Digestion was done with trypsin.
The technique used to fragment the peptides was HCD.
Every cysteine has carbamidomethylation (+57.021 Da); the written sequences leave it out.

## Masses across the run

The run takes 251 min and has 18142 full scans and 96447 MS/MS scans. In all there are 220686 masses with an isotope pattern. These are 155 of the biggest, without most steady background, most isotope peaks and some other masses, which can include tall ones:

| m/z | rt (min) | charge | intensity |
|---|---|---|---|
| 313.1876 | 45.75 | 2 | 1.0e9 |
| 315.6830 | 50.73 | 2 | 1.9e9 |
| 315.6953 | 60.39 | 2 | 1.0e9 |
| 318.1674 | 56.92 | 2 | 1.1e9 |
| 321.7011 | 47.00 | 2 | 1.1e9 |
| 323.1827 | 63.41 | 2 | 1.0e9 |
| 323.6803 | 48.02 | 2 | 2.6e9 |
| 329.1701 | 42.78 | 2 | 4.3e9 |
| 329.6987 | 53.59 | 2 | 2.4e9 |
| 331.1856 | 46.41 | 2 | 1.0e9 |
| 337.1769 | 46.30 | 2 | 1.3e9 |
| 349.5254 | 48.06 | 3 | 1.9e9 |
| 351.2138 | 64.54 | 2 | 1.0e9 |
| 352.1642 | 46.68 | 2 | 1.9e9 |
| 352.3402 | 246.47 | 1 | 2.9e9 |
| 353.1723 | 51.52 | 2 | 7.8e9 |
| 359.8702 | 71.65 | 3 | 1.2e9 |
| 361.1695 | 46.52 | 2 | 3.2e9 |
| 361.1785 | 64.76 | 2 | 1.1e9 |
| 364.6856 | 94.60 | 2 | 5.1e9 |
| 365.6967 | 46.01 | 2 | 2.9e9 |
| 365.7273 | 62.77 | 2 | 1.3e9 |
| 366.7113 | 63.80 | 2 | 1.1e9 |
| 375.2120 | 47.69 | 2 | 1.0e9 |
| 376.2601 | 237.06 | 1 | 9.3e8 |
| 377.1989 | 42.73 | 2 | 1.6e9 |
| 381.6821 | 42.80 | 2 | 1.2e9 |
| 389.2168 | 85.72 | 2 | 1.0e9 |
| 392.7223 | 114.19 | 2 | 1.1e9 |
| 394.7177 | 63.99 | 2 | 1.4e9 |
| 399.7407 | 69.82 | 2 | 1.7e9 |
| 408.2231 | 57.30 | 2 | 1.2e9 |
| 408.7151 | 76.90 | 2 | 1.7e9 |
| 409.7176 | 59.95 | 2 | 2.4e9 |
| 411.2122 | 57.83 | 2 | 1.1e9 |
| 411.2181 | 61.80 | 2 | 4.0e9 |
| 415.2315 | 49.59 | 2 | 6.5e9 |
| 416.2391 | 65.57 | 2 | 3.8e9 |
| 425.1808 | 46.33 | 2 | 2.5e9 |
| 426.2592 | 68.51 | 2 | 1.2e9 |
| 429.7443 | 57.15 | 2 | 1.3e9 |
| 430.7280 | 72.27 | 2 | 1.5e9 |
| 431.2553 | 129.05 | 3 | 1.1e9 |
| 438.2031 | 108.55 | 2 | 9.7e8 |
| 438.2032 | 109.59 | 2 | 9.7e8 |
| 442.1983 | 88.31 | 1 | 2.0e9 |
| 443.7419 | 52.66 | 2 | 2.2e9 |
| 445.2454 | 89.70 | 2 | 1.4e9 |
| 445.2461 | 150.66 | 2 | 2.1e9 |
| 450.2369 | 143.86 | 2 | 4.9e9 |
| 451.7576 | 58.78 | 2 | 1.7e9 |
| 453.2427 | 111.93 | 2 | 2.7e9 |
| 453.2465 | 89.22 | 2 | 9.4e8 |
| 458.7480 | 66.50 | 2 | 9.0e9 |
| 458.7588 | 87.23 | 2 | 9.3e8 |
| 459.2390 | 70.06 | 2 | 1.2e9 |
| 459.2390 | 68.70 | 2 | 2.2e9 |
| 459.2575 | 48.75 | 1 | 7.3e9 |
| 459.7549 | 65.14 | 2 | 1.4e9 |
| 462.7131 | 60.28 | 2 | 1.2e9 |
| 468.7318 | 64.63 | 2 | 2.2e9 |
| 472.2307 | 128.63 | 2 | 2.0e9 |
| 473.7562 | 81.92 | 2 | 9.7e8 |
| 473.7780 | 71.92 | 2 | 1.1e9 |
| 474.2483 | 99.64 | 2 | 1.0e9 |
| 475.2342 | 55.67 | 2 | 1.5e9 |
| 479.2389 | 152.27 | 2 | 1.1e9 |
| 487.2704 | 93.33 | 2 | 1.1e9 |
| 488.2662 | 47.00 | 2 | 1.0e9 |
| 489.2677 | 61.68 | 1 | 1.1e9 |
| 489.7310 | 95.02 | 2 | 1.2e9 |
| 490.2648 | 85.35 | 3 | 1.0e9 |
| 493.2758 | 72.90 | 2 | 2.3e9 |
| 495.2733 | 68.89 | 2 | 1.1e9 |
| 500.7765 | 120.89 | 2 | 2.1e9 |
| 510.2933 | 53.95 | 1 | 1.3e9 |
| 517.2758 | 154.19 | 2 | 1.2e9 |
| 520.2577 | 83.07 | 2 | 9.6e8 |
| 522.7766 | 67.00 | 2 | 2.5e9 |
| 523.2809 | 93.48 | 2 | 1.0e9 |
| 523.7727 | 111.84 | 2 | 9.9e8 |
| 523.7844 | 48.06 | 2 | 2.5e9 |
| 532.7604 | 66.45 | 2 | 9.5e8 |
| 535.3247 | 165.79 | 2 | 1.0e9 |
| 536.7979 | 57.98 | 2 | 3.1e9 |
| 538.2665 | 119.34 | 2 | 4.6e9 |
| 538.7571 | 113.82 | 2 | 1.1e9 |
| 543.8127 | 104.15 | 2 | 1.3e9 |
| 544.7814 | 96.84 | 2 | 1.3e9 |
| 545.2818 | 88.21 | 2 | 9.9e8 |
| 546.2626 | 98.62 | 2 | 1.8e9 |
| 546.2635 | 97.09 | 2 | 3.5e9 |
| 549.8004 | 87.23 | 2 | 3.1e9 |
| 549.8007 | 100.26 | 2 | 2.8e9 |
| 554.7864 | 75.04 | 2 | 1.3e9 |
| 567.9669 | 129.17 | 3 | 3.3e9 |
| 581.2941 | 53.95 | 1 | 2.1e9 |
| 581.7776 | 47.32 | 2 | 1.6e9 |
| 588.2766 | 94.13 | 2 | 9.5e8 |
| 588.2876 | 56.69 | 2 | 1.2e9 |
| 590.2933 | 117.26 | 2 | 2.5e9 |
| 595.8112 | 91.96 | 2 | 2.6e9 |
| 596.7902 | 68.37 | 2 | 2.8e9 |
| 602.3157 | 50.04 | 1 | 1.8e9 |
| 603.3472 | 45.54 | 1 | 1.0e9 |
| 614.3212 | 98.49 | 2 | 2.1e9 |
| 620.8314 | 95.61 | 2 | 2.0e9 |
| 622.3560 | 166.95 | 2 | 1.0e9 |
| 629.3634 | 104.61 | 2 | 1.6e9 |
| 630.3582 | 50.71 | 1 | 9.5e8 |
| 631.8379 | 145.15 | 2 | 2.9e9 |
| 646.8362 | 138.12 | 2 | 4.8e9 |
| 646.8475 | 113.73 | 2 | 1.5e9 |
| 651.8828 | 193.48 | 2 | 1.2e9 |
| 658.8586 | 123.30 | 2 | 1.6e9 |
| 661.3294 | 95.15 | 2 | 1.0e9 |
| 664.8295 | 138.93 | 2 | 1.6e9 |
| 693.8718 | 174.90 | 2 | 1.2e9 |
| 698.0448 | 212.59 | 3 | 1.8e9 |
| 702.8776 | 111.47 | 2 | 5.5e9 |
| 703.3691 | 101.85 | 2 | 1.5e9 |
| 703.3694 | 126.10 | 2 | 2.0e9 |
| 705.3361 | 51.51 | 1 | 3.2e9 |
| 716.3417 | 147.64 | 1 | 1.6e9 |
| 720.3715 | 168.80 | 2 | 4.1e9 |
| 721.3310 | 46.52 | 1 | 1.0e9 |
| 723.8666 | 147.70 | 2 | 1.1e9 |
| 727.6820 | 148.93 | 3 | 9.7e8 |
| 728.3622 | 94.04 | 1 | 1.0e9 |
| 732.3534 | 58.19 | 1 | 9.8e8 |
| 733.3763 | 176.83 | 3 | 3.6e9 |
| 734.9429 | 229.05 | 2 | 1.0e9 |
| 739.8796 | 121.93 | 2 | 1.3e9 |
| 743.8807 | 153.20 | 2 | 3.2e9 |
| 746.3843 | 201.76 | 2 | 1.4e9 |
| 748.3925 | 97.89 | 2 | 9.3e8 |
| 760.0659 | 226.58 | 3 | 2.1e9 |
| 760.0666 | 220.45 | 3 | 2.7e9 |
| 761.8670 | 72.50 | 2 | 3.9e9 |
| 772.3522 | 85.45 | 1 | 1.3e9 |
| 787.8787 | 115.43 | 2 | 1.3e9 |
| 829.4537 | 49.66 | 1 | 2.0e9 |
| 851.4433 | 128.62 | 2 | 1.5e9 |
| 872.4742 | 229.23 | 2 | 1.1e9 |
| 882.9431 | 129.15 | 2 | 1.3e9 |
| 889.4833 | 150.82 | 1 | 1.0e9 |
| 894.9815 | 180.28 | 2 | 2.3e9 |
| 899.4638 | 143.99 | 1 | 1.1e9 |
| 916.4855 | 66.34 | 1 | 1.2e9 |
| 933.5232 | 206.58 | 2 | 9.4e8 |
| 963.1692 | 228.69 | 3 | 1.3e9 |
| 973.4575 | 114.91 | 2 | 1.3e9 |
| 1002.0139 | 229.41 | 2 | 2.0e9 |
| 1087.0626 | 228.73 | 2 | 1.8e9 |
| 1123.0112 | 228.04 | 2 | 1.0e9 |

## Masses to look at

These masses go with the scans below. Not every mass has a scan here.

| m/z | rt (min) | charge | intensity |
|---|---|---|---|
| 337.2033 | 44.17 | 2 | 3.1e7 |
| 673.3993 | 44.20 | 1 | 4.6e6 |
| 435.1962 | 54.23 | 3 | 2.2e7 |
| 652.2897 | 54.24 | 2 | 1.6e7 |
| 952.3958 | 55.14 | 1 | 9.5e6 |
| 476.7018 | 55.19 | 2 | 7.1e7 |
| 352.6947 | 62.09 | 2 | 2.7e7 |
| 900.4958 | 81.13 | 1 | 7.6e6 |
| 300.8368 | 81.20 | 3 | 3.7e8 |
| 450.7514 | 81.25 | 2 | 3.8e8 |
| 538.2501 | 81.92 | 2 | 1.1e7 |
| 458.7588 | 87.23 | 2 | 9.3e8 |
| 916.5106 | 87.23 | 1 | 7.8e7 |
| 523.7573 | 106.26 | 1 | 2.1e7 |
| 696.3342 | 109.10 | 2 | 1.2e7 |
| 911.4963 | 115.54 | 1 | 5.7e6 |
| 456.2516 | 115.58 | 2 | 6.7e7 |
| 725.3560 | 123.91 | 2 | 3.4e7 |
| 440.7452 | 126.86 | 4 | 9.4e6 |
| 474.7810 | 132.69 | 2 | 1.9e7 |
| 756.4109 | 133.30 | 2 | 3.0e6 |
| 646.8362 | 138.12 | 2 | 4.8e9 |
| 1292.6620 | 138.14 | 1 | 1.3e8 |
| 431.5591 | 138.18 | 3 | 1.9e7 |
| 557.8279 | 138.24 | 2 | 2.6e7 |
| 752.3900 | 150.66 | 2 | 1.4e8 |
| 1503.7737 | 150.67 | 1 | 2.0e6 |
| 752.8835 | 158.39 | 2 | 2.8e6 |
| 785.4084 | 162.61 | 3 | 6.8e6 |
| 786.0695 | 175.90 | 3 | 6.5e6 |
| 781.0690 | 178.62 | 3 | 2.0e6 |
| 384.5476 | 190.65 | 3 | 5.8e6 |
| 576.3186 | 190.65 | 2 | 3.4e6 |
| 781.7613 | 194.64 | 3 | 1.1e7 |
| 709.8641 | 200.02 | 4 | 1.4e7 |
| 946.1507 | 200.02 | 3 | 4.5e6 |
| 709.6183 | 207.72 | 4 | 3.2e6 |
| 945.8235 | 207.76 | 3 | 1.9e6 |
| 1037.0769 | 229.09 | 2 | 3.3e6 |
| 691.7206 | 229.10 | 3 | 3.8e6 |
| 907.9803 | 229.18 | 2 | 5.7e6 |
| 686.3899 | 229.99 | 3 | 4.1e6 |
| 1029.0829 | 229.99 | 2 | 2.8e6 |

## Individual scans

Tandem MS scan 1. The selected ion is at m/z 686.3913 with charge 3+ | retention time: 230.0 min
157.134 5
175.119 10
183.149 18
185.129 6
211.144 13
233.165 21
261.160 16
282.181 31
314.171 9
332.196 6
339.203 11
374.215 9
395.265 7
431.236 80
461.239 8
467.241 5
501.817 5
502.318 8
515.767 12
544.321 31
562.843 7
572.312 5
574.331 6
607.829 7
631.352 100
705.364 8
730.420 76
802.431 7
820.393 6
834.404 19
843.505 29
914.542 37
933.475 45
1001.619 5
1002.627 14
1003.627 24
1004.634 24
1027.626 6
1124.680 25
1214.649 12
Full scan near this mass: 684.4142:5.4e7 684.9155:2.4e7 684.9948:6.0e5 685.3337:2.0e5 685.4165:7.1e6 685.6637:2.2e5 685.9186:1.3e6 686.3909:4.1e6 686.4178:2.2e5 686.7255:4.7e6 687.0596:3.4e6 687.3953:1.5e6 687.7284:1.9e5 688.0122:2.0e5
Annotation:
175.119 y1 +R
374.215 y3 +AQ
431.236 y4 +G
544.321 y5 +L
631.352 y6 +S
730.420 y7 +V
843.505 y8 +I
914.542 y9 +A
1027.626 y10 +I
1124.680 y11 +P
562.843 y11++
261.160 b2 +FL
332.196 b3 +A
461.239 b4 +E
705.364 b6 +LM
834.404 b7 +E
933.475 b8 +V
1214.649 b11 +PIA
233.165 a2
157.134 LA-CO internal
183.149 PI-CO internal
185.129 LA internal
211.144 PI internal
282.181 PIA internal
314.171 LAE internal
395.265 PIAI internal
Best match: FLAELMEVPIAIVSLGAQR - secure

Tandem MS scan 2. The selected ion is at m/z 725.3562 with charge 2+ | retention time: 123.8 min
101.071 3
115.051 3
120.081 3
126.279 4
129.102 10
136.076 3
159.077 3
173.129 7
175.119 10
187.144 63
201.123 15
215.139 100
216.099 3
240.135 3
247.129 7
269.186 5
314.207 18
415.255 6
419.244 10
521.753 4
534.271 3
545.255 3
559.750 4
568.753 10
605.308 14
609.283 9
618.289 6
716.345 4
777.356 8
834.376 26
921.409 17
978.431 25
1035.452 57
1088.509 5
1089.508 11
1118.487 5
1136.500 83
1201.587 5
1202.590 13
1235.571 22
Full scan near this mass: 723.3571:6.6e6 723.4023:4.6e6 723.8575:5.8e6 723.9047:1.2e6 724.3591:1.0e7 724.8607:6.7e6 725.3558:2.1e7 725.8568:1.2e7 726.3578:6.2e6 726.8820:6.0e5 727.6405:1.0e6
Annotation:
247.129 y2 +ID
1088.509 b11
1201.587 b12 +I
1089.508 b11 isotope
1202.590 b12 isotope
Best match: AKIEAAGGTCEIID as its M+2 isotope - uncertain

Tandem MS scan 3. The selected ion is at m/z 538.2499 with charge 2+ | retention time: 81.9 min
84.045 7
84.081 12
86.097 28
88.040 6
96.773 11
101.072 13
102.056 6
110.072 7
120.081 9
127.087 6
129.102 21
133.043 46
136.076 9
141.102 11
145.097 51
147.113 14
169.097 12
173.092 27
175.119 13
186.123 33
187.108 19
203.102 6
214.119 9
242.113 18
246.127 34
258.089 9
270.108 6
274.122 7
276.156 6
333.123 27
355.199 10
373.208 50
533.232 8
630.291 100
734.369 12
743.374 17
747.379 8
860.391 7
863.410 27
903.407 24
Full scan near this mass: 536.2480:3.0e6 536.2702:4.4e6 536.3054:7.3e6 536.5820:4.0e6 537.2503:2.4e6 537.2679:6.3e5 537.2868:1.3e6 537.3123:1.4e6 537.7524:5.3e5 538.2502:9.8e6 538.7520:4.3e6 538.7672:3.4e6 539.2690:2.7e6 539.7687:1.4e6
Annotation:
147.113 y1 +K
276.156 y2 +E
373.208 y3 +P
630.291 y5 +PC
743.374 y6 +I
903.407 y7 +C
173.092 b2 +TA
333.123 b3 +C
129.102 y1-H2O
355.199 y3-H2O
145.097 a2
246.127 CI-CO internal
258.089 PC internal
274.122 CI internal
84.045 immonium E-H2O
84.081 immonium K-NH3
86.097 immonium L/I
102.056 immonium E
133.043 immonium C(cam)
Best match: TACIPCPEK - secure

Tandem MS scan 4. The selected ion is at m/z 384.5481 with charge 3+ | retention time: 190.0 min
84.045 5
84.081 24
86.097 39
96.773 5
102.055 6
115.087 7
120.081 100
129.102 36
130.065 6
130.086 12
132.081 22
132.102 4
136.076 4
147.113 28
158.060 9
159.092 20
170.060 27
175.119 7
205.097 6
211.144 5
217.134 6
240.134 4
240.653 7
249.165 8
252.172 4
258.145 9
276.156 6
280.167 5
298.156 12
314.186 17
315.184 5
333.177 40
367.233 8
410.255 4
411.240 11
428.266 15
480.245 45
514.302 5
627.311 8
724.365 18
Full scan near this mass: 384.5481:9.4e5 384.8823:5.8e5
Annotation:
147.113 y1 +K
276.156 y2 +E
333.177 y3 +G
480.245 y4 +F
627.311 y5 +F
724.365 y6 +P
315.184 b2 +WK
428.266 b3 +L
129.102 y1-H2O
130.086 y1-NH3
258.145 y2-H2O
298.156 b2-NH3
410.255 b3-H2O
411.240 b3-NH3
205.097 FG internal
211.144 LP internal
84.045 immonium E-H2O
84.081 immonium K-NH3
86.097 immonium L/I
102.055 immonium E
120.081 immonium F
159.092 immonium W
Best match: WKLPFFGEK - secure

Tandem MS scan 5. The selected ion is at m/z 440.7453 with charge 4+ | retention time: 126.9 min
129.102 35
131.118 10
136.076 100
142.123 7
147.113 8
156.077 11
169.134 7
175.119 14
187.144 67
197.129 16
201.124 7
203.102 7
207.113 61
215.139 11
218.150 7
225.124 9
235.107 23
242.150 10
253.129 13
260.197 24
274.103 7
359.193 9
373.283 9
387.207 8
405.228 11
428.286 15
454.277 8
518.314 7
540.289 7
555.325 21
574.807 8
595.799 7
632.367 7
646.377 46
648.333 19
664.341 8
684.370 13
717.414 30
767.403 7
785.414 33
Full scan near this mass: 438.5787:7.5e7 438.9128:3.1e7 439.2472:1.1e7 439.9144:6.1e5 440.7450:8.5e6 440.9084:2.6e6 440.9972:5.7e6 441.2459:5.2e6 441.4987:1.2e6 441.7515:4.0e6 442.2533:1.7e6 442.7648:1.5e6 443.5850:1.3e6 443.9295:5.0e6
Annotation:
147.113 y1 +K
260.197 y2 +L
454.277 y4 +GH
555.325 y5 +T
684.370 y6 +E
785.414 y7 +T
215.139 b2 +TI
129.102 y1-H2O
767.403 y7-H2O
197.129 b2-H2O
187.144 a2
136.076 immonium Y
Best match: TINKYELITETGHLK - secure

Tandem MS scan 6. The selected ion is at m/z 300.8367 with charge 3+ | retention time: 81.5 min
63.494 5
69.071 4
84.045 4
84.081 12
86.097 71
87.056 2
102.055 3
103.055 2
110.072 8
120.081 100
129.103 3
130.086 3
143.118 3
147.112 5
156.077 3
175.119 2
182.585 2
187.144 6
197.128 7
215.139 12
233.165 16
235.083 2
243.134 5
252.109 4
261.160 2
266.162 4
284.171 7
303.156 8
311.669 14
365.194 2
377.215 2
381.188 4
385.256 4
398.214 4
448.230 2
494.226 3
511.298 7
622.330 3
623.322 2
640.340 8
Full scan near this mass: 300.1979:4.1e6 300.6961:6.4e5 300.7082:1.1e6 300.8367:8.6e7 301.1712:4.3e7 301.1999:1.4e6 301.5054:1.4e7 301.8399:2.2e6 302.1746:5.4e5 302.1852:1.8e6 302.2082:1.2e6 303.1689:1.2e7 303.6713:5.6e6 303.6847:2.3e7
Annotation:
147.112 y1 +K
284.171 y2 +H
398.214 y3 +N
511.298 y4 +L
640.340 y5 +E
377.215 y6++ +I
261.160 b2 +FI
129.103 y1-H2O
130.086 y1-NH3
266.162 y2-H2O
381.188 y3-NH3
622.330 y5-H2O
311.669 y5-H2O++
233.165 a2
215.139 IE-CO internal
243.134 IE internal
252.109 NH internal
365.194 LNH internal
84.045 immonium E-H2O
84.081 immonium K-NH3
86.097 immonium L/I
87.056 immonium N
102.055 immonium E
110.072 immonium H
120.081 immonium F
Best match: FIELNHK - secure

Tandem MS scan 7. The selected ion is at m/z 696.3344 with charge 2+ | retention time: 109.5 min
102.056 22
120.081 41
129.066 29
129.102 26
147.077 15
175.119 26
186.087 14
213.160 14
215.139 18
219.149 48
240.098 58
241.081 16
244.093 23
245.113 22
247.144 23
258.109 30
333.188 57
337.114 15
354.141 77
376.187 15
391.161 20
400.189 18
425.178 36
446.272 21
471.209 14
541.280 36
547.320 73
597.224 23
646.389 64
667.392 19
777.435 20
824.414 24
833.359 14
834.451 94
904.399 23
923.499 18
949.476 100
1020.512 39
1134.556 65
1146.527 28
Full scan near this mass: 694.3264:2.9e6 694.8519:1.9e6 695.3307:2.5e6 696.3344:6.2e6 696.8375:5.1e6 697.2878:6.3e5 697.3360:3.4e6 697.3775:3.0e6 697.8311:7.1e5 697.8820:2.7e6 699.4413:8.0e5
Annotation:
175.119 y1 +R
333.188 y3 +SA
446.272 y4 +I
547.320 y5 +T
646.389 y6 +V
777.435 y7 +M
834.451 y8 +G
949.476 y9 +D
1020.512 y10 +A
1134.556 y11 +N
258.109 b2 +EQ
240.098 b2-H2O
241.081 b2-NH3
354.141 b3-H2O
425.178 b4-H2O
597.224 b6-H2O
102.056 a1
186.087 NA internal
215.139 TI internal
244.093 ADG internal
Best match: EQNADGMVTISAR - secure

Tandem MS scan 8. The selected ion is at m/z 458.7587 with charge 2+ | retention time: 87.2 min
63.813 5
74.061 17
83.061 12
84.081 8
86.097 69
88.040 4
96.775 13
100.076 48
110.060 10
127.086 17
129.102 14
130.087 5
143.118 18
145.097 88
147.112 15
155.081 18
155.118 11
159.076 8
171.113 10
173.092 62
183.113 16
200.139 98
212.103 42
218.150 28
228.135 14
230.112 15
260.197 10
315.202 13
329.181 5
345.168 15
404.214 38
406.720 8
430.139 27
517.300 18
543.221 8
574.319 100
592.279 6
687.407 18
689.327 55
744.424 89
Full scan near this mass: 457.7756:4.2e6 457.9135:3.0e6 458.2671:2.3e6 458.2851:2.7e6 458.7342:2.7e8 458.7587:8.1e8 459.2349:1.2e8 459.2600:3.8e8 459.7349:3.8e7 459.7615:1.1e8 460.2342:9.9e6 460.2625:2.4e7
Annotation:
147.112 y1 +K
218.150 y2 +A
404.214 y4 +GE
517.300 y5 +L
574.319 y6 +G
687.407 y7 +L
744.424 y8 +G
173.092 b2 +AT
230.112 b3 +G
129.102 y1-H2O
130.087 y1-NH3
200.139 y2-H2O
329.181 y3-H2O
155.081 b2-H2O
212.103 b3-H2O
145.097 a2
143.118 GL-CO internal
159.076 TG internal
171.113 GL internal
228.135 GLG internal
74.061 immonium T
84.081 immonium K-NH3
86.097 immonium L/I
Best match: ATGLGLGEAK - secure

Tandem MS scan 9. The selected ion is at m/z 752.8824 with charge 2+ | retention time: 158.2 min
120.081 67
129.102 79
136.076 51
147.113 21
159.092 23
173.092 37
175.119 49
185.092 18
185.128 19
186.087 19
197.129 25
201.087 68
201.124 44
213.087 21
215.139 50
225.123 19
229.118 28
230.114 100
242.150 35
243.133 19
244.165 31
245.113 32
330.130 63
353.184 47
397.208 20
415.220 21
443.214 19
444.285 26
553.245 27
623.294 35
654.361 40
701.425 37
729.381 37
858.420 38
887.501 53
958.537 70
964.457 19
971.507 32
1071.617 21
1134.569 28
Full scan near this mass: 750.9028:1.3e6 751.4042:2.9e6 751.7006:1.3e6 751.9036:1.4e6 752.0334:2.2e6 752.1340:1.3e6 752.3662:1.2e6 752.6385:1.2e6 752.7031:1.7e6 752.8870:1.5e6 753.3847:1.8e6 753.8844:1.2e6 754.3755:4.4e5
Annotation:
147.113 y1 +K
244.165 y2 +P
729.381 y7
858.420 y8 +Q(deam)
971.507 y9 +L
1134.569 y10 +Y
243.133 b2 +EL
129.102 y1-H2O
225.123 b2-H2O
353.184 b3-H2O
215.139 a2
242.150 GAI internal
136.076 immonium Y
Best match: ELQYLQ(deam)GAIDEPK - secure

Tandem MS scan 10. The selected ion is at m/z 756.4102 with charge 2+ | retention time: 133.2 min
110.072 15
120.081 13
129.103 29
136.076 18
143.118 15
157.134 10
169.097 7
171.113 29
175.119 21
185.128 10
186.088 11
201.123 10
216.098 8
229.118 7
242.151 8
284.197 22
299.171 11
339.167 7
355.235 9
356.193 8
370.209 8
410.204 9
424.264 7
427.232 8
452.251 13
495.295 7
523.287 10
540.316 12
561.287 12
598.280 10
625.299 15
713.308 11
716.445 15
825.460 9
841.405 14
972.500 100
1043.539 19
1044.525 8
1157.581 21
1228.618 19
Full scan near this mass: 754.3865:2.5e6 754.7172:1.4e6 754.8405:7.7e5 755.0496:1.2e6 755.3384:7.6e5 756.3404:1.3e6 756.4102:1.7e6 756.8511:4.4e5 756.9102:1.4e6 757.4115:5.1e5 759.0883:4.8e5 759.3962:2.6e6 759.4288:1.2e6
Annotation:
561.287 y5
972.500 y10
1043.539 y11 +A
1157.581 y12 +N
1228.618 y13 +A
171.113 b2 +VA
284.197 b3 +I
355.235 b4 +A
540.316 b6 +NA
452.251 b5-NH3
523.287 b6-NH3
143.118 a2
157.134 AI-CO internal
169.097 AP internal
185.128 AI internal
186.088 AN internal
216.098 GTG internal
299.171 IAN internal
370.209 AIAN internal
Best match: VAIANAPGTGVADDKL - probable

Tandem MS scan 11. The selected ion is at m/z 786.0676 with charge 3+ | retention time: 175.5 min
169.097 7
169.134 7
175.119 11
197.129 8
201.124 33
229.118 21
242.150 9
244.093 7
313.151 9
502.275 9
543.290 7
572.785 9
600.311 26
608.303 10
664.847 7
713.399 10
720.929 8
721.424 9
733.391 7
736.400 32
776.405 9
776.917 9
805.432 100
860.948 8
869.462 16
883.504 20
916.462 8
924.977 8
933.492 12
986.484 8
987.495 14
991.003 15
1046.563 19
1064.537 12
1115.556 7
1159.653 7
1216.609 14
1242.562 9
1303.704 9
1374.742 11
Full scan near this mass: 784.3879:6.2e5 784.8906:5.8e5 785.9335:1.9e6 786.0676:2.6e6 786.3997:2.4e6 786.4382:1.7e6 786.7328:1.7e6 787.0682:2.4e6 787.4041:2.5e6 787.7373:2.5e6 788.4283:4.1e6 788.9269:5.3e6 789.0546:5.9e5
Annotation:
175.119 y1 +R
572.785 y10++
608.303 y11++ +A
664.847 y12++ +I
805.432 y15++ +PAL
869.462 y16++ +Q
933.492 y17++ +Q
991.003 y18++ +D
1064.537 y19++ +F
229.118 b2 +DL
860.948 y16-NH3++
924.977 y17-NH3++
201.124 a2
169.097 PA internal
244.093 DQ internal
Best match: DLFDQQPALIAP(ox)GGNAYTHRR - outside chance

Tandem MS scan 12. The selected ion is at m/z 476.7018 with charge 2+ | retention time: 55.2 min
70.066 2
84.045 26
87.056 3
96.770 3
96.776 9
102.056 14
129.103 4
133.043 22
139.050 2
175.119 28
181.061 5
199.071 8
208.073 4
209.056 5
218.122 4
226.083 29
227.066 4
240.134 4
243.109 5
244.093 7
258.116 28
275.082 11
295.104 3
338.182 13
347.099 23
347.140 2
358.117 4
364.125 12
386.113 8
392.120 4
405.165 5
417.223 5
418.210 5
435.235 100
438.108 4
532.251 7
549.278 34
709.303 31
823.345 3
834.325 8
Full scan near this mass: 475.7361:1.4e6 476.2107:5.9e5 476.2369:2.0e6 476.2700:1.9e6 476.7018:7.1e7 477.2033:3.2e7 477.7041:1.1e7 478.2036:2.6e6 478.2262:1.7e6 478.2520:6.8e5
Annotation:
175.119 y1 +R
338.182 y2 +Y
435.235 y3 +P
549.278 y4 +N
709.303 y5 +C
823.345 y6 +N
244.093 b2 +EN
417.223 y3-H2O
418.210 y3-NH3
532.251 y4-NH3
226.083 b2-H2O
227.066 b2-NH3
386.113 b3-H2O
102.056 a1
275.082 NC internal
70.066 immonium P
84.045 immonium E-H2O
87.056 immonium N
133.043 immonium C(cam)
Best match: ENCNPYR - secure

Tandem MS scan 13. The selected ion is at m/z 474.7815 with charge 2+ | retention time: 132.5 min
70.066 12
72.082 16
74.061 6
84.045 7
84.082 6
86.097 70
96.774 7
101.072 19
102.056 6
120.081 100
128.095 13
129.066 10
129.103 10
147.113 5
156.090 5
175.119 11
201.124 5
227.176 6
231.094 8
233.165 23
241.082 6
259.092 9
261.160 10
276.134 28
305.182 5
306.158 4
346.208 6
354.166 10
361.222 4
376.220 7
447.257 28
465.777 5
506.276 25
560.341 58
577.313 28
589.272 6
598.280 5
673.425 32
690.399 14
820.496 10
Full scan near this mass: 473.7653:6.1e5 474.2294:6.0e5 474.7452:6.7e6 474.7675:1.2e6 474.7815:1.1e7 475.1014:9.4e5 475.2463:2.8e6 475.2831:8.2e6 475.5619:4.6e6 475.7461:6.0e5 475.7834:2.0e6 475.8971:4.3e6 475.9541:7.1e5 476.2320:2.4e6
Annotation:
147.113 y1 +K
305.182 y3 +GT
376.220 y4 +A
447.257 y5 +A
560.341 y6 +L
673.425 y7 +L
820.496 y8 +F
129.066 b2 +GA
276.134 b3 +F
129.103 y1-H2O
101.072 a2
465.777 parent-H2O++
227.176 LL internal
233.165 FL-CO internal
261.160 FL internal
74.061 immonium T
84.082 immonium K-NH3
86.097 immonium L/I
120.081 immonium F
Best match: GAFLLAAGTK - secure

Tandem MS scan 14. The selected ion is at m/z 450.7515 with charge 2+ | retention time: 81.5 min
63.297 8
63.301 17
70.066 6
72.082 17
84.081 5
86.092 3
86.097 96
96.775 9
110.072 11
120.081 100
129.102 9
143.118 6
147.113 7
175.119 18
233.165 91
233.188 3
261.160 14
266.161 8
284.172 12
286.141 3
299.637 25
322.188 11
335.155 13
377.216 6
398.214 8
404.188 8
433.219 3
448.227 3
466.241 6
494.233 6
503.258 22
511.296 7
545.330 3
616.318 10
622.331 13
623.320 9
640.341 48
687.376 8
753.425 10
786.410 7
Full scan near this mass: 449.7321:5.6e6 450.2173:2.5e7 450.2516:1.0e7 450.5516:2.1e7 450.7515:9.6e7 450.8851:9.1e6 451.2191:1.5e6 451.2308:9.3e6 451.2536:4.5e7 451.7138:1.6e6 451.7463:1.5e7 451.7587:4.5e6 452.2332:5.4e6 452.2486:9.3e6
Same neutral mass as scan 6, in a different charge state and at about the same time. The peaks in common include scan 6's b2, y1, y2, y3, y4, y5 and y6++.
Annotation:
147.113 y1 +K
284.172 y2 +H
398.214 y3 +N
511.296 y4 +L
640.341 y5 +E
753.425 y6 +I
377.216 y6++
261.160 b2 +FI
129.102 y1-H2O
266.161 y2-H2O
622.331 y5-H2O
623.320 y5-NH3
233.165 a2
494.233 ELNH internal
84.081 immonium K-NH3
86.097 immonium L/I
110.072 immonium H
120.081 immonium F
Best match: FIELNHK - secure

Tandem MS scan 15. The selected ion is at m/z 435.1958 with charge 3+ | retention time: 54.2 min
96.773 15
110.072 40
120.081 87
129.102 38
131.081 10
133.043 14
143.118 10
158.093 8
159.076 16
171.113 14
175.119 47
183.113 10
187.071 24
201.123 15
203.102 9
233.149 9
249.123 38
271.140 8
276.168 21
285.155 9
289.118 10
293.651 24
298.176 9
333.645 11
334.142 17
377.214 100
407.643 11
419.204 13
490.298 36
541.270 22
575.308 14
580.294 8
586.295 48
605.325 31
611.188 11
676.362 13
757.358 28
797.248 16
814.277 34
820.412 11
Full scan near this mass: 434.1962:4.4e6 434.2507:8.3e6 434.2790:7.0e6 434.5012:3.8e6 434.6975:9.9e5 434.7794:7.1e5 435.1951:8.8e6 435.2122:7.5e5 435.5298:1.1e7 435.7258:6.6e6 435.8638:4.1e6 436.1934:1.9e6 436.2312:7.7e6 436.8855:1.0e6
Annotation:
175.119 y1 +R
276.168 y2 +T
377.214 y3 +T
490.298 y4 +I
605.325 y5 +D
676.362 y6 +A
820.412 y8 +GS
814.277 b8
407.643 b8++
158.093 y1-NH3
133.043 a1
131.081 SA-CO internal
159.076 SA internal
187.071 GE internal
203.102 TT internal
110.072 immonium H
Best match: CGEHGSADITTR - secure

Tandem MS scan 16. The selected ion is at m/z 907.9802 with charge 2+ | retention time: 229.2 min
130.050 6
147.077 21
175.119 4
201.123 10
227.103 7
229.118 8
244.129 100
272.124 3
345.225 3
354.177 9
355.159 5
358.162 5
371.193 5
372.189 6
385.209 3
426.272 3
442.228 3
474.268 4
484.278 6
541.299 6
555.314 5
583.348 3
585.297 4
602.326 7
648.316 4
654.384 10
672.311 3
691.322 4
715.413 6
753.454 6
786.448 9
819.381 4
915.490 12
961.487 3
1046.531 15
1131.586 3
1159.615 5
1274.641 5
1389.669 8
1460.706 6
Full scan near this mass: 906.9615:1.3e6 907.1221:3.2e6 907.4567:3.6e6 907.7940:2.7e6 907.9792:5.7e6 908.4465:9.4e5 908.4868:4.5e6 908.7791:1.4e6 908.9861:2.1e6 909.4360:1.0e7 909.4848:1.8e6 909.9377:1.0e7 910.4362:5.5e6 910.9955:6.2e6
Annotation:
147.077 y1 +Q
244.129 y2 +P
372.189 y3 +Q
585.297 y6 +GGV
385.209 b4
484.278 b5 +V
583.348 b6 +V
654.384 b7 +A
753.454 b8 +V
1131.586 b11 +FCA
130.050 y1-NH3
227.103 y2-NH3
354.177 y3-H2O
355.159 y3-NH3
201.123 LD-CO internal
229.118 LD internal
272.124 DGV internal
371.193 DGVV internal
Best match: VLDGVVAVFCAVGGVQPQ - secure

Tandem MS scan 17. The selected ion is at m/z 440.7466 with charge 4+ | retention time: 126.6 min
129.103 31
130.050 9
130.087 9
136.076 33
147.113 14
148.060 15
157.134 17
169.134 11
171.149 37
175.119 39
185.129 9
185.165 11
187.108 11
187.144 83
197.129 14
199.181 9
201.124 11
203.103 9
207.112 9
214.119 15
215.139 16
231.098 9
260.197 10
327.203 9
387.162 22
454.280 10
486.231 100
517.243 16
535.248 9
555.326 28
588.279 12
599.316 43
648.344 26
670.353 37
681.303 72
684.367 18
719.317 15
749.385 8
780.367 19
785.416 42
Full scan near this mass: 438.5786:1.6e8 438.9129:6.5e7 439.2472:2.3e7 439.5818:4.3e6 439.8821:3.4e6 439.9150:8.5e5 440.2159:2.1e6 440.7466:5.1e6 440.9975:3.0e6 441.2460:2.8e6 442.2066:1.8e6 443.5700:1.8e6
Same precursor as scan 5 and at about the same time. Recurring here: that scan's b2, y1, y2, y4, y5, y6 and y7.
Annotation:
147.113 y1 +K
260.197 y2 +L
454.280 y4 +GH
555.326 y5 +T
684.367 y6 +E
785.416 y7 +T
215.139 b2 +TI
749.385 b6
129.103 y1-H2O
130.087 y1-NH3
197.129 b2-H2O
187.144 a2
136.076 immonium Y
Best match: TINKYELITETGHLK - secure

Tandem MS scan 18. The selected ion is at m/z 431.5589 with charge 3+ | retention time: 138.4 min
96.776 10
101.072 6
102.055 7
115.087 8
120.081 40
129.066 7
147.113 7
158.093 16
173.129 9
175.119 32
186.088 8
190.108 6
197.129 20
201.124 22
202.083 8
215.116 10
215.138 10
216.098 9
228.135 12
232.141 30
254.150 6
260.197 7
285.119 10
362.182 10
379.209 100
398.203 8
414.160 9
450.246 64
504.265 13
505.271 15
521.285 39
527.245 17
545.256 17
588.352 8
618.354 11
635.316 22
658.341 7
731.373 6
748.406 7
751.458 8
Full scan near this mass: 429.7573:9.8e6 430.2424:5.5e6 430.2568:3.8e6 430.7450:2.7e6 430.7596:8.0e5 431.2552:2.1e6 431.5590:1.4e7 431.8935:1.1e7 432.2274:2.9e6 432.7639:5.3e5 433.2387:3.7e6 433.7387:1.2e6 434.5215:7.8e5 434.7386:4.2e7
Annotation:
175.119 y1 +R
232.141 y2 +G
379.209 y3 +F
190.108 y3++
450.246 y4 +A
521.285 y5 +A
748.406 y7 +LN
201.124 b2 +LS
545.256 b5 +NTE
658.341 b6 +L
158.093 y1-NH3
215.116 y2-NH3
362.182 y3-NH3
398.203 b4-H2O
527.245 b5-H2O
173.129 a2
186.088 NA internal
202.083 SN internal
216.098 NT internal
228.135 LN internal
102.055 immonium E
120.081 immonium F
Best match: LSNTELNAAFGR - secure

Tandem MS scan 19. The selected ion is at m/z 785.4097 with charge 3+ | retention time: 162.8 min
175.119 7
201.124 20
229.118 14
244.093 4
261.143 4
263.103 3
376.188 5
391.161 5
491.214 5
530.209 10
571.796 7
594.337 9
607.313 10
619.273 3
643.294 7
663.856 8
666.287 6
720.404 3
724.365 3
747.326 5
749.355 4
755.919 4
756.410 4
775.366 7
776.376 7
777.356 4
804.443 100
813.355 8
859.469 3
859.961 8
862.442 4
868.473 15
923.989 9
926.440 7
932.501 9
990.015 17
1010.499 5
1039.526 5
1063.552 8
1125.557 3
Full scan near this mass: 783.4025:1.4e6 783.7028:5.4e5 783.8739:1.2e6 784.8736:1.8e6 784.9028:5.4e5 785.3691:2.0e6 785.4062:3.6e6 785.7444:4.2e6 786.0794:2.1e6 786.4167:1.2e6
Annotation:
175.119 y1 +R
571.796 y10++
607.313 y11++ +A
663.856 y12++ +I
720.404 y13++ +L
755.919 y14++ +A
804.443 y15++ +P
868.473 y16++ +Q
932.501 y17++ +Q
990.015 y18++ +D
1063.552 y19++ +F
229.118 b2 +DL
376.188 b3 +F
491.214 b4 +D
619.273 b5 +Q
747.326 b6 +Q
1125.557 y10-NH3
859.469 y16-H2O++
859.961 y16-NH3++
923.989 y17-NH3++
1010.499 b9-H2O
201.124 a2
244.093 DQ internal
263.103 FD internal
391.161 FDQ internal
Best match: DLFDQQPALIAPGGNAYTHR(me)R - favoured

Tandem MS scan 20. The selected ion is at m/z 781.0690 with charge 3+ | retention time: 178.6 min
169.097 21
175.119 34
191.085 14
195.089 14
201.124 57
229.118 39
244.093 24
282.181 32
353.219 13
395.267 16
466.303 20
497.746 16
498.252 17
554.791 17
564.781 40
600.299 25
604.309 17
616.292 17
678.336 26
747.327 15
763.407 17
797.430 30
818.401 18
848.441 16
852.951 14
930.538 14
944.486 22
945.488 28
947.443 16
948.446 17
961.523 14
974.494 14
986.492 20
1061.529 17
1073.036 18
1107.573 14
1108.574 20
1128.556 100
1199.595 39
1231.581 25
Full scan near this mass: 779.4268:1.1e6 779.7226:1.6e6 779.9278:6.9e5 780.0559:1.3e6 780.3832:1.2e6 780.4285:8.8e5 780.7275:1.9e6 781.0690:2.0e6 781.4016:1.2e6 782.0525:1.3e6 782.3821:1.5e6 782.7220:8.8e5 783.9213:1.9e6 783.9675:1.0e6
Annotation:
175.119 y1 +R
974.494 y8
1128.556 y10 +PG
564.781 y10++
1199.595 y11 +A
600.299 y11++
797.430 y15++
229.118 b2 +DL
747.327 b6
852.951 y16-NH3++
201.124 a2
169.097 PA internal
244.093 DQ internal
282.181 PAL internal
395.267 PALI internal
466.303 PALIA internal
Best match: DLFDQQPALIAPGGNAYTHRR as its M+1 isotope - probable

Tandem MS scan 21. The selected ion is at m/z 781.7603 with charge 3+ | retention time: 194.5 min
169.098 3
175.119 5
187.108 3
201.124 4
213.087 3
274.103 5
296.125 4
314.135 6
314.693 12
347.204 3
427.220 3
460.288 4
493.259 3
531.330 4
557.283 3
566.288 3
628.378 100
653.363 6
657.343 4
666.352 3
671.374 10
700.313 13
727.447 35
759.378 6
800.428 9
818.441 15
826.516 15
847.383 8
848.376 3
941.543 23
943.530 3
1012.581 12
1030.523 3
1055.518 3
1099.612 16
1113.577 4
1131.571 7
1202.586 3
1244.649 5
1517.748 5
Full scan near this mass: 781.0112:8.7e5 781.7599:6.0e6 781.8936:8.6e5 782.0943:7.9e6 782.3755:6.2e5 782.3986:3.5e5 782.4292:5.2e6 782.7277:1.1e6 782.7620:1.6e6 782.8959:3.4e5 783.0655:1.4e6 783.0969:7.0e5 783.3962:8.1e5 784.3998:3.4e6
Annotation:
175.119 y1 +R
347.204 y3 +TA
460.288 y4 +L
531.330 y5 +A
628.378 y6 +P
314.693 y6++
727.447 y7 +V
826.516 y8 +V
941.543 y9 +D
1012.581 y10 +A
1099.612 y11 +S
671.374 b6
818.441 b7 +F
1030.523 b9 +PD
1131.571 b10 +T
566.288 b10++
1244.649 b11 +L
666.352 b12++ +S
1517.748 b14 +AD
759.378 b14++
653.363 b6-H2O
800.428 b7-H2O
557.283 b10-H2O++
657.343 b12-H2O++
169.098 PA internal
201.124 LS internal
213.087 PD internal
274.103 SAD internal
296.125 PDT-H2O internal
314.135 PDT internal
427.220 PDTL internal
Best match: EKATQIFPDTLSADVVPALTAR - secure

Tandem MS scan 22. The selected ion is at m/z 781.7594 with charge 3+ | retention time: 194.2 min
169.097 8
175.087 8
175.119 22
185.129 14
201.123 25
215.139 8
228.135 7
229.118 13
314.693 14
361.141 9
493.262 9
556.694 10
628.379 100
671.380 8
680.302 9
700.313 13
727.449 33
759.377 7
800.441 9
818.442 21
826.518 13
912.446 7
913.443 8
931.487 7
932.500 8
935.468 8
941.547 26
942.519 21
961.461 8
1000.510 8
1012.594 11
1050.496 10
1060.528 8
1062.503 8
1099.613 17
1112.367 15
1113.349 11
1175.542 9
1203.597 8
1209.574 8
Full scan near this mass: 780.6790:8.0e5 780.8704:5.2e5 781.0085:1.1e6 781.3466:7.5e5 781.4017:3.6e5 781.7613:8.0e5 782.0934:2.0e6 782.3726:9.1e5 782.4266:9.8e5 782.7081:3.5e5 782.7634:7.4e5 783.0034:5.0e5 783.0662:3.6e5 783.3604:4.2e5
The same precursor as scan 21 and at about the same time. Recurring here: scan 21's b14++, y1, y6, y6++, y7, y8, y9 and y11.
Annotation:
175.119 y1 +R
628.379 y6
314.693 y6++
727.449 y7 +V
826.518 y8 +V
941.547 y9 +D
1099.613 y11 +SA
671.380 b6
818.442 b7 +F
759.377 b14++
169.097 PA internal
185.129 AL internal
201.123 LS internal
215.139 TL internal
Best match: EKATQIFPDTLSADVVPALTAR - probable

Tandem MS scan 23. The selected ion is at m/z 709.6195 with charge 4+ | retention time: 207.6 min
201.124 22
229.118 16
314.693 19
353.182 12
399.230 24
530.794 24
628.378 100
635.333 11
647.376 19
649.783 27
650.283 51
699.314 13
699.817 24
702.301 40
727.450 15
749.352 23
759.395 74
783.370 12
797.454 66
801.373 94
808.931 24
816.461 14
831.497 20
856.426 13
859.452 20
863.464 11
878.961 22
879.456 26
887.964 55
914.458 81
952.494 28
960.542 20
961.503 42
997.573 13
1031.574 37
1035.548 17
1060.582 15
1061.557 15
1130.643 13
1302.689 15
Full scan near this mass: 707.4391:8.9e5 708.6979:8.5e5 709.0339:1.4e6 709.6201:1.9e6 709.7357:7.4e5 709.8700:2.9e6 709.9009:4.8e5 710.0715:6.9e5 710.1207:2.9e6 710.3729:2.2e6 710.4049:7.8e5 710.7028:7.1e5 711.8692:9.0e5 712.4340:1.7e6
Annotation:
647.376 y6
831.497 y8 +AI
960.542 y9 +E
1031.574 y10 +A
1130.643 y11 +V
1302.689 y13 +GD
759.395 y15++ +TN
808.931 y16++ +V
859.452 y17++ +T
887.964 y18++ +G
961.503 y19++ +F
702.301 b7
801.373 b8 +V
914.458 b9 +L
878.961 y18-H2O++
879.456 y18-NH3++
952.494 y19-H2O++
783.370 b8-H2O
201.124 TV internal
Best match: KQTGGDDVLFGTVTNGDVAEAIEAATKK - probable

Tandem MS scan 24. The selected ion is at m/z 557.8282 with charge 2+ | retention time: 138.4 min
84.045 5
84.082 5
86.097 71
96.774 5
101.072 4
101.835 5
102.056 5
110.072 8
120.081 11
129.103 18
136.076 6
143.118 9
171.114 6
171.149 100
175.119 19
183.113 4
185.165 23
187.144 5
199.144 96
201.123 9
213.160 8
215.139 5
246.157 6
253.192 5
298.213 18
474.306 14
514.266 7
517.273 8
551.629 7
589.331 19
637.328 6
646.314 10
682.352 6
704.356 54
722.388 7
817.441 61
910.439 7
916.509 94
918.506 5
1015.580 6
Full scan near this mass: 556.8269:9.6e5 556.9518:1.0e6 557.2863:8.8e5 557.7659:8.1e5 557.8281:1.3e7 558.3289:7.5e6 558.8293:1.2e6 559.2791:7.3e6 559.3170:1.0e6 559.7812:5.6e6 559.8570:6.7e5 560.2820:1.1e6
Annotation:
175.119 y1 +R
474.306 y4 +SIV
589.331 y5 +D
704.356 y6 +D
817.441 y7 +I
916.509 y8 +V
1015.580 y9 +V
199.144 b2 +VV
298.213 b3 +V
171.149 a2
183.113 SI-H2O internal
185.165 VI-CO internal
201.123 SI internal
213.160 VI internal
86.097 immonium L/I
Best match: VVVIDDSIVR - secure

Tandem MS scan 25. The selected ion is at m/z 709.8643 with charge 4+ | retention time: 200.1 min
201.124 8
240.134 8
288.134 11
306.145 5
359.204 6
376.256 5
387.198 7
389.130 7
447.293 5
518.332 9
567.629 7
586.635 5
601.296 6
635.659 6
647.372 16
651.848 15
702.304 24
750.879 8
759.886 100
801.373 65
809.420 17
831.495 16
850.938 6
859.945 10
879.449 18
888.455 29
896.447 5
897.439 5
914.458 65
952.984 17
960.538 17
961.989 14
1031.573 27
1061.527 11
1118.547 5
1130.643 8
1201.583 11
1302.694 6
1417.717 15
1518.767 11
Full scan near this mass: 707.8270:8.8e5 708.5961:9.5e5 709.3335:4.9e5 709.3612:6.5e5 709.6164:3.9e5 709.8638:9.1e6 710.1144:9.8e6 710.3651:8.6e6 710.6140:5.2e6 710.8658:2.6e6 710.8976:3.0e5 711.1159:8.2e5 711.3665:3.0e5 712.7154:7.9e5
Compared with scan 23, the neutral mass is about 0.98 Da heavier. Shared peaks include that scan's b8, b9, y6, y8, y9, y10, y11 and y13. Moved by the same mass, divided by the ion's charge: that scan's y15++ to 759.886, y16++ to 809.420, y17++ to 859.945, y18++ to 888.455, y19++ to 961.989.
Annotation:
376.256 y3 +TKK
447.293 y4 +A
518.332 y5 +A
647.372 y6 +E
831.495 y8 +AI
960.538 y9 +E
1031.573 y10 +A
1130.643 y11 +V
1302.694 y13 +GD
651.848 y13++
1417.717 y14 +N(deam)
1518.767 y15 +T
759.886 y15++
809.420 y16++ +V
859.945 y17++ +T
888.455 y18++ +G
961.989 y19++ +F
702.304 b7
801.373 b8 +V
914.458 b9 +L
1061.527 b10 +F
1118.547 b11 +G
897.439 b27+++
750.879 y15-H2O++
850.938 y17-H2O++
879.449 y18-H2O++
952.984 y19-H2O++
240.134 b2-NH3
896.447 b9-H2O
1201.583 b12-H2O
601.296 b12-H2O++
201.124 TV internal
288.134 FGT-H2O internal
306.145 FGT internal
389.130 TN(deam)GD internal
Best match: KQTGGDDVLFGTVTN(deam)GDVAEAIEAATKK - secure

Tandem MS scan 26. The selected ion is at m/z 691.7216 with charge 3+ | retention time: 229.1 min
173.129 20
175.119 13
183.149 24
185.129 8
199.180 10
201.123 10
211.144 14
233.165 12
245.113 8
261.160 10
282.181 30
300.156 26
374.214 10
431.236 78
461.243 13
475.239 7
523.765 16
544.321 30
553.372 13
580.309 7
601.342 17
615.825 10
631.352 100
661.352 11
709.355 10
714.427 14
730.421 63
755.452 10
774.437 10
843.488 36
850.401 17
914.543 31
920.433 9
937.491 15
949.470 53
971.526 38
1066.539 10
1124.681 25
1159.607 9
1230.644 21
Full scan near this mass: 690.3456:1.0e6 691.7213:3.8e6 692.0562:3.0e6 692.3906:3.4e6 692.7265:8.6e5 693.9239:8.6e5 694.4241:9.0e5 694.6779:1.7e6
Against scan 1, this peptide measures about 15.99 Da heavier. The peaks in common include scan 1's y1, y3, y4, y5, y6, y7, y9 and y11. Shifted by that mass: that scan's b7 to 850.401, b8 to 949.470, b11 to 1230.644.
Annotation:
175.119 y1 +R
374.214 y3 +AQ
431.236 y4 +G
544.321 y5 +L
631.352 y6 +S
730.421 y7 +V
914.543 y9 +AI
1124.681 y11 +PI
261.160 b2 +FL
461.243 b4 +AE
850.401 b7 +LM(ox)E
949.470 b8 +V
1159.607 b10 +PI
1230.644 b11 +A
233.165 a2
173.129 SL-CO internal
183.149 PI-CO internal
185.129 LA internal
201.123 SL internal
211.144 PI internal
282.181 PIA internal
Best match: FLAELM(ox)EVPIAIVSLGAQR - secure

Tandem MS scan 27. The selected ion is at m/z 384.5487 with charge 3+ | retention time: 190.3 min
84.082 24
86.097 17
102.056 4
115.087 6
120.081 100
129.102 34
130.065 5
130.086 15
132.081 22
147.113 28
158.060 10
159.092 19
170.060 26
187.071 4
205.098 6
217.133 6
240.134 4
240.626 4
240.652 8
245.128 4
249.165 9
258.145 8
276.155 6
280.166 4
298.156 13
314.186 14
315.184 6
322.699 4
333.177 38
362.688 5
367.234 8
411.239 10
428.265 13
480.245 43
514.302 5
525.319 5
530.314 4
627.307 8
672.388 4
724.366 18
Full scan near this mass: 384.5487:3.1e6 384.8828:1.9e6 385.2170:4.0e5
The same precursor as scan 4 and at about the same time. Shared peaks include scan 4's b2, b3, y1, y2, y3, y4, y5 and y6.
Annotation:
147.113 y1 +K
276.155 y2 +E
333.177 y3 +G
480.245 y4 +F
240.626 y4++
627.307 y5 +F
724.366 y6 +P
362.688 y6++
315.184 b2 +WK
428.265 b3 +L
525.319 b4 +P
672.388 b5 +F
129.102 y1-H2O
130.086 y1-NH3
258.145 y2-H2O
298.156 b2-NH3
411.239 b3-NH3
187.071 GE internal
205.098 FG internal
217.133 PF-CO internal
245.128 PF internal
84.082 immonium K-NH3
86.097 immonium L/I
102.056 immonium E
120.081 immonium F
159.092 immonium W
Best match: WKLPFFGEK - secure

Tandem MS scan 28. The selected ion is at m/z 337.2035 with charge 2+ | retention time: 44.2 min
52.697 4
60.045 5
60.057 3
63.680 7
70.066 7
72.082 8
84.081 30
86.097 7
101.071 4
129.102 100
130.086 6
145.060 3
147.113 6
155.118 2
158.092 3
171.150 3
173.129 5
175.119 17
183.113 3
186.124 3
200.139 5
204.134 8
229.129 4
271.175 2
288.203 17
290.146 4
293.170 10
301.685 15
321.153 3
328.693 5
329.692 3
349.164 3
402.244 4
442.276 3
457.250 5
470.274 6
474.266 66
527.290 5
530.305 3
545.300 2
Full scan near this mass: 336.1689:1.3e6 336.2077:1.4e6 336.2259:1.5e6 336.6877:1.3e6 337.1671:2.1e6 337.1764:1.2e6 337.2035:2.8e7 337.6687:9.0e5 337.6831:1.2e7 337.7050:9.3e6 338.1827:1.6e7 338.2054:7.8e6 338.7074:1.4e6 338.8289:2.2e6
Annotation:
147.113 y1 +K
204.134 y2 +G
474.266 y5 +AAQ
545.300 y6 +A
200.139 b2 +KA
271.175 b3 +A
470.274 b5 +AQ
527.290 b6 +G
129.102 y1-H2O
130.086 y1-NH3
186.124 y2-H2O
183.113 b2-NH3
442.276 a5
328.693 parent-NH3++
84.081 immonium K-NH3
101.071 immonium Q
Best match: KAAAQGK - probable

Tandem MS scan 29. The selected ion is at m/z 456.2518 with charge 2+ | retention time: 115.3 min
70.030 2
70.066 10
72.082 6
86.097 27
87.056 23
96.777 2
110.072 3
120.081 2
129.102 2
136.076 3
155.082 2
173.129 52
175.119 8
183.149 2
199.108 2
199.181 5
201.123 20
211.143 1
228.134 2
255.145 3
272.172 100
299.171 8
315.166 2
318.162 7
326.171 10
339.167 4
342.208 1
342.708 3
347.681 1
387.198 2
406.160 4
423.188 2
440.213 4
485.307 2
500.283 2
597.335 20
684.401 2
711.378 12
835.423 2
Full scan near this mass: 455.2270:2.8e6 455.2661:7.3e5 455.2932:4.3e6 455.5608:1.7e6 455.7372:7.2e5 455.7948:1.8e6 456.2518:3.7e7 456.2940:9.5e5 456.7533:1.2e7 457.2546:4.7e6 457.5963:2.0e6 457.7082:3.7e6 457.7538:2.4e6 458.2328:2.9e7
Annotation:
175.119 y1 +R
272.172 y2 +P
387.198 y3 +D
500.283 y4 +L
597.335 y5 +P
299.171 y5++
711.378 y6 +N
201.123 b2 +SI
315.166 b3 +N
255.145 y2-NH3
347.681 y6-NH3++
173.129 a2
183.149 PL-CO internal
211.143 PL internal
228.134 IN internal
326.171 PLD internal
440.213 NPLD internal
70.066 immonium P
86.097 immonium L/I
87.056 immonium N
Best match: SINPLDPR - secure

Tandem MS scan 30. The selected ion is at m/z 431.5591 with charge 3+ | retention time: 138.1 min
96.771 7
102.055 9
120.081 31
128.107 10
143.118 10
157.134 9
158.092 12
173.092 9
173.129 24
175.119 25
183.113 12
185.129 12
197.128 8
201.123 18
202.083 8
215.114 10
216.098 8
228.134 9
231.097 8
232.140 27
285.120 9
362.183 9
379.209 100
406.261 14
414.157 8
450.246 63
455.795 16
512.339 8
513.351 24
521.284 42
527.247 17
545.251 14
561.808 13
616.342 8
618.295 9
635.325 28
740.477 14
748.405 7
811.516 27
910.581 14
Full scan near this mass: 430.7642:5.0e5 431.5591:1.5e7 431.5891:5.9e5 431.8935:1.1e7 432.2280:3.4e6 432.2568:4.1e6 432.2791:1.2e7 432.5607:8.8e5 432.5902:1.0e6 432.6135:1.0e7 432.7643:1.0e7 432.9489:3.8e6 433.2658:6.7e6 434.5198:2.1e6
The same precursor as scan 18 and at about the same time. The peaks in common include that scan's b2, b5, y1, y2, y3, y4, y5 and y7.
Annotation:
175.119 y1 +R
232.140 y2 +G
379.209 y3 +F
450.246 y4 +A
521.284 y5 +A
635.325 y6 +N
748.405 y7 +L
201.123 b2 +LS
545.251 b5 +NTE
158.092 y1-NH3
215.114 y2-NH3
362.183 y3-NH3
618.295 y6-NH3
183.113 b2-H2O
527.247 b5-H2O
173.129 a2
202.083 SN internal
216.098 NT internal
228.134 LN internal
231.097 TE internal
102.055 immonium E
120.081 immonium F
Best match: LSNTELNAAFGR - secure

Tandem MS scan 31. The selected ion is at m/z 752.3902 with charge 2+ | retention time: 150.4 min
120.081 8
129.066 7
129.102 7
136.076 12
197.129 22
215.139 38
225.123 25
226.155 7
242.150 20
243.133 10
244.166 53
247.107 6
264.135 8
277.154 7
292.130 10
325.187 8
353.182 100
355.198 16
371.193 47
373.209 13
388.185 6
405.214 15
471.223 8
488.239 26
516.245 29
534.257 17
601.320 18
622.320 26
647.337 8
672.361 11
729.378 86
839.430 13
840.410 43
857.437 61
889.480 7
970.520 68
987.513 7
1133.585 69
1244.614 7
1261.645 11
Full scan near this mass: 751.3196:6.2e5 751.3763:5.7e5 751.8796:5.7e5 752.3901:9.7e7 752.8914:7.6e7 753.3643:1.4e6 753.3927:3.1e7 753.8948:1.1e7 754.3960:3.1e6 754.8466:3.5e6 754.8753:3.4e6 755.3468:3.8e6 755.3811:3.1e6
Relative to scan 9, this peptide measures about 0.98 Da lighter. Recurring here: that scan's b2, y2 and y7. Moved by the same mass: that scan's y8 to 857.437, y9 to 970.520, y10 to 1133.585.
Annotation:
244.166 y2 +PK
373.209 y3 +E
488.239 y4 +D
601.320 y5 +I
672.361 y6 +A
729.378 y7 +G
857.437 y8 +Q
970.520 y9 +L
1133.585 y10 +Y
1261.645 y11 +Q
243.133 b2 +EL
371.193 b3 +Q
534.257 b4 +Y
647.337 b5 +L
129.102 y1-H2O
226.155 y2-H2O
355.198 y3-H2O
839.430 y8-H2O
840.410 y8-NH3
1244.614 y11-NH3
622.320 y11-H2O++
225.123 b2-H2O
353.182 b3-H2O
516.245 b4-H2O
215.139 a2
129.066 GA internal
242.150 LQ internal
264.135 QY-CO internal
277.154 YL internal
292.130 QY internal
405.214 LQY internal
136.076 immonium Y
Best match: ELQYLQGAIDEPK - secure

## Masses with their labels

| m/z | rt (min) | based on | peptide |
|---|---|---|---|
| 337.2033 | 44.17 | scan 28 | KAAAQGK |
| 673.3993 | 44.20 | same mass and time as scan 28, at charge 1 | KAAAQGK |
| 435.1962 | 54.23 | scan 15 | CGEHGSADITTR |
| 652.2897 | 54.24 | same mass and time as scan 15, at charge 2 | CGEHGSADITTR |
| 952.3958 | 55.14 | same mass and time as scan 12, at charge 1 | ENCNPYR |
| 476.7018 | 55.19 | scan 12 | ENCNPYR |
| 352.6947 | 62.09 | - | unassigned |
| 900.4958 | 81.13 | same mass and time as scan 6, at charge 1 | FIELNHK |
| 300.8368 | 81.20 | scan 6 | FIELNHK |
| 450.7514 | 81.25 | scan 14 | FIELNHK |
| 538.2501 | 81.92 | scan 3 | TACIPCPEK |
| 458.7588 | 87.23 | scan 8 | ATGLGLGEAK |
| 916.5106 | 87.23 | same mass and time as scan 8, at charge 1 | ATGLGLGEAK |
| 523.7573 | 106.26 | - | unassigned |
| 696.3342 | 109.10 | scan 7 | EQNADGMVTISAR |
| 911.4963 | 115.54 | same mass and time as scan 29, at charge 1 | SINPLDPR |
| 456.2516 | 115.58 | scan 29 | SINPLDPR |
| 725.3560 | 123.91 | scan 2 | AKIEAAGGTCEIID as its M+2 isotope (only a guess) |
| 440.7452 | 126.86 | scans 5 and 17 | TINKYELITETGHLK |
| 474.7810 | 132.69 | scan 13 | GAFLLAAGTK |
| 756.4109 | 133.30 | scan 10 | VAIANAPGTGVADDKL |
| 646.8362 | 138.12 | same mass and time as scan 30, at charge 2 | LSNTELNAAFGR |
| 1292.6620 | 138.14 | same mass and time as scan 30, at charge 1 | LSNTELNAAFGR |
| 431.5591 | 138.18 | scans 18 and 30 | LSNTELNAAFGR |
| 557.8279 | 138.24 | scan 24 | VVVIDDSIVR |
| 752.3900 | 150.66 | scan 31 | ELQYLQGAIDEPK |
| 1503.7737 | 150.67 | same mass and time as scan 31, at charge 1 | ELQYLQGAIDEPK |
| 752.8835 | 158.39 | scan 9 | ELQYLQ(deam)GAIDEPK |
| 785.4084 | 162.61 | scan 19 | DLFDQQPALIAPGGNAYTHR(me)R (uncertain) |
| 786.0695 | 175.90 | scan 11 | DLFDQQPALIAP(ox)GGNAYTHRR (only a guess) |
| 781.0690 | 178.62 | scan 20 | DLFDQQPALIAPGGNAYTHRR as its M+1 isotope |
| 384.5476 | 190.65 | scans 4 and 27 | WKLPFFGEK |
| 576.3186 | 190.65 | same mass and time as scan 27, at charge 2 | WKLPFFGEK |
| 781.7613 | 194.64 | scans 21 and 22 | EKATQIFPDTLSADVVPALTAR |
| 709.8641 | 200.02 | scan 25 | KQTGGDDVLFGTVTN(deam)GDVAEAIEAATKK |
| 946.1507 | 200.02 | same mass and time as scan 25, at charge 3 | KQTGGDDVLFGTVTN(deam)GDVAEAIEAATKK |
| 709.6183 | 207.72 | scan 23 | KQTGGDDVLFGTVTNGDVAEAIEAATKK |
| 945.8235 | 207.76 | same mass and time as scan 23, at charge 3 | KQTGGDDVLFGTVTNGDVAEAIEAATKK |
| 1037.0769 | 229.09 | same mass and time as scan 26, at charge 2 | FLAELM(ox)EVPIAIVSLGAQR |
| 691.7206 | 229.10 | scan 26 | FLAELM(ox)EVPIAIVSLGAQR |
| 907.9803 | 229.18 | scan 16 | VLDGVVAVFCAVGGVQPQ |
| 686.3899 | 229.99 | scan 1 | FLAELMEVPIAIVSLGAQR |
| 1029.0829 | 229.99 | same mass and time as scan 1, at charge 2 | FLAELMEVPIAIVSLGAQR |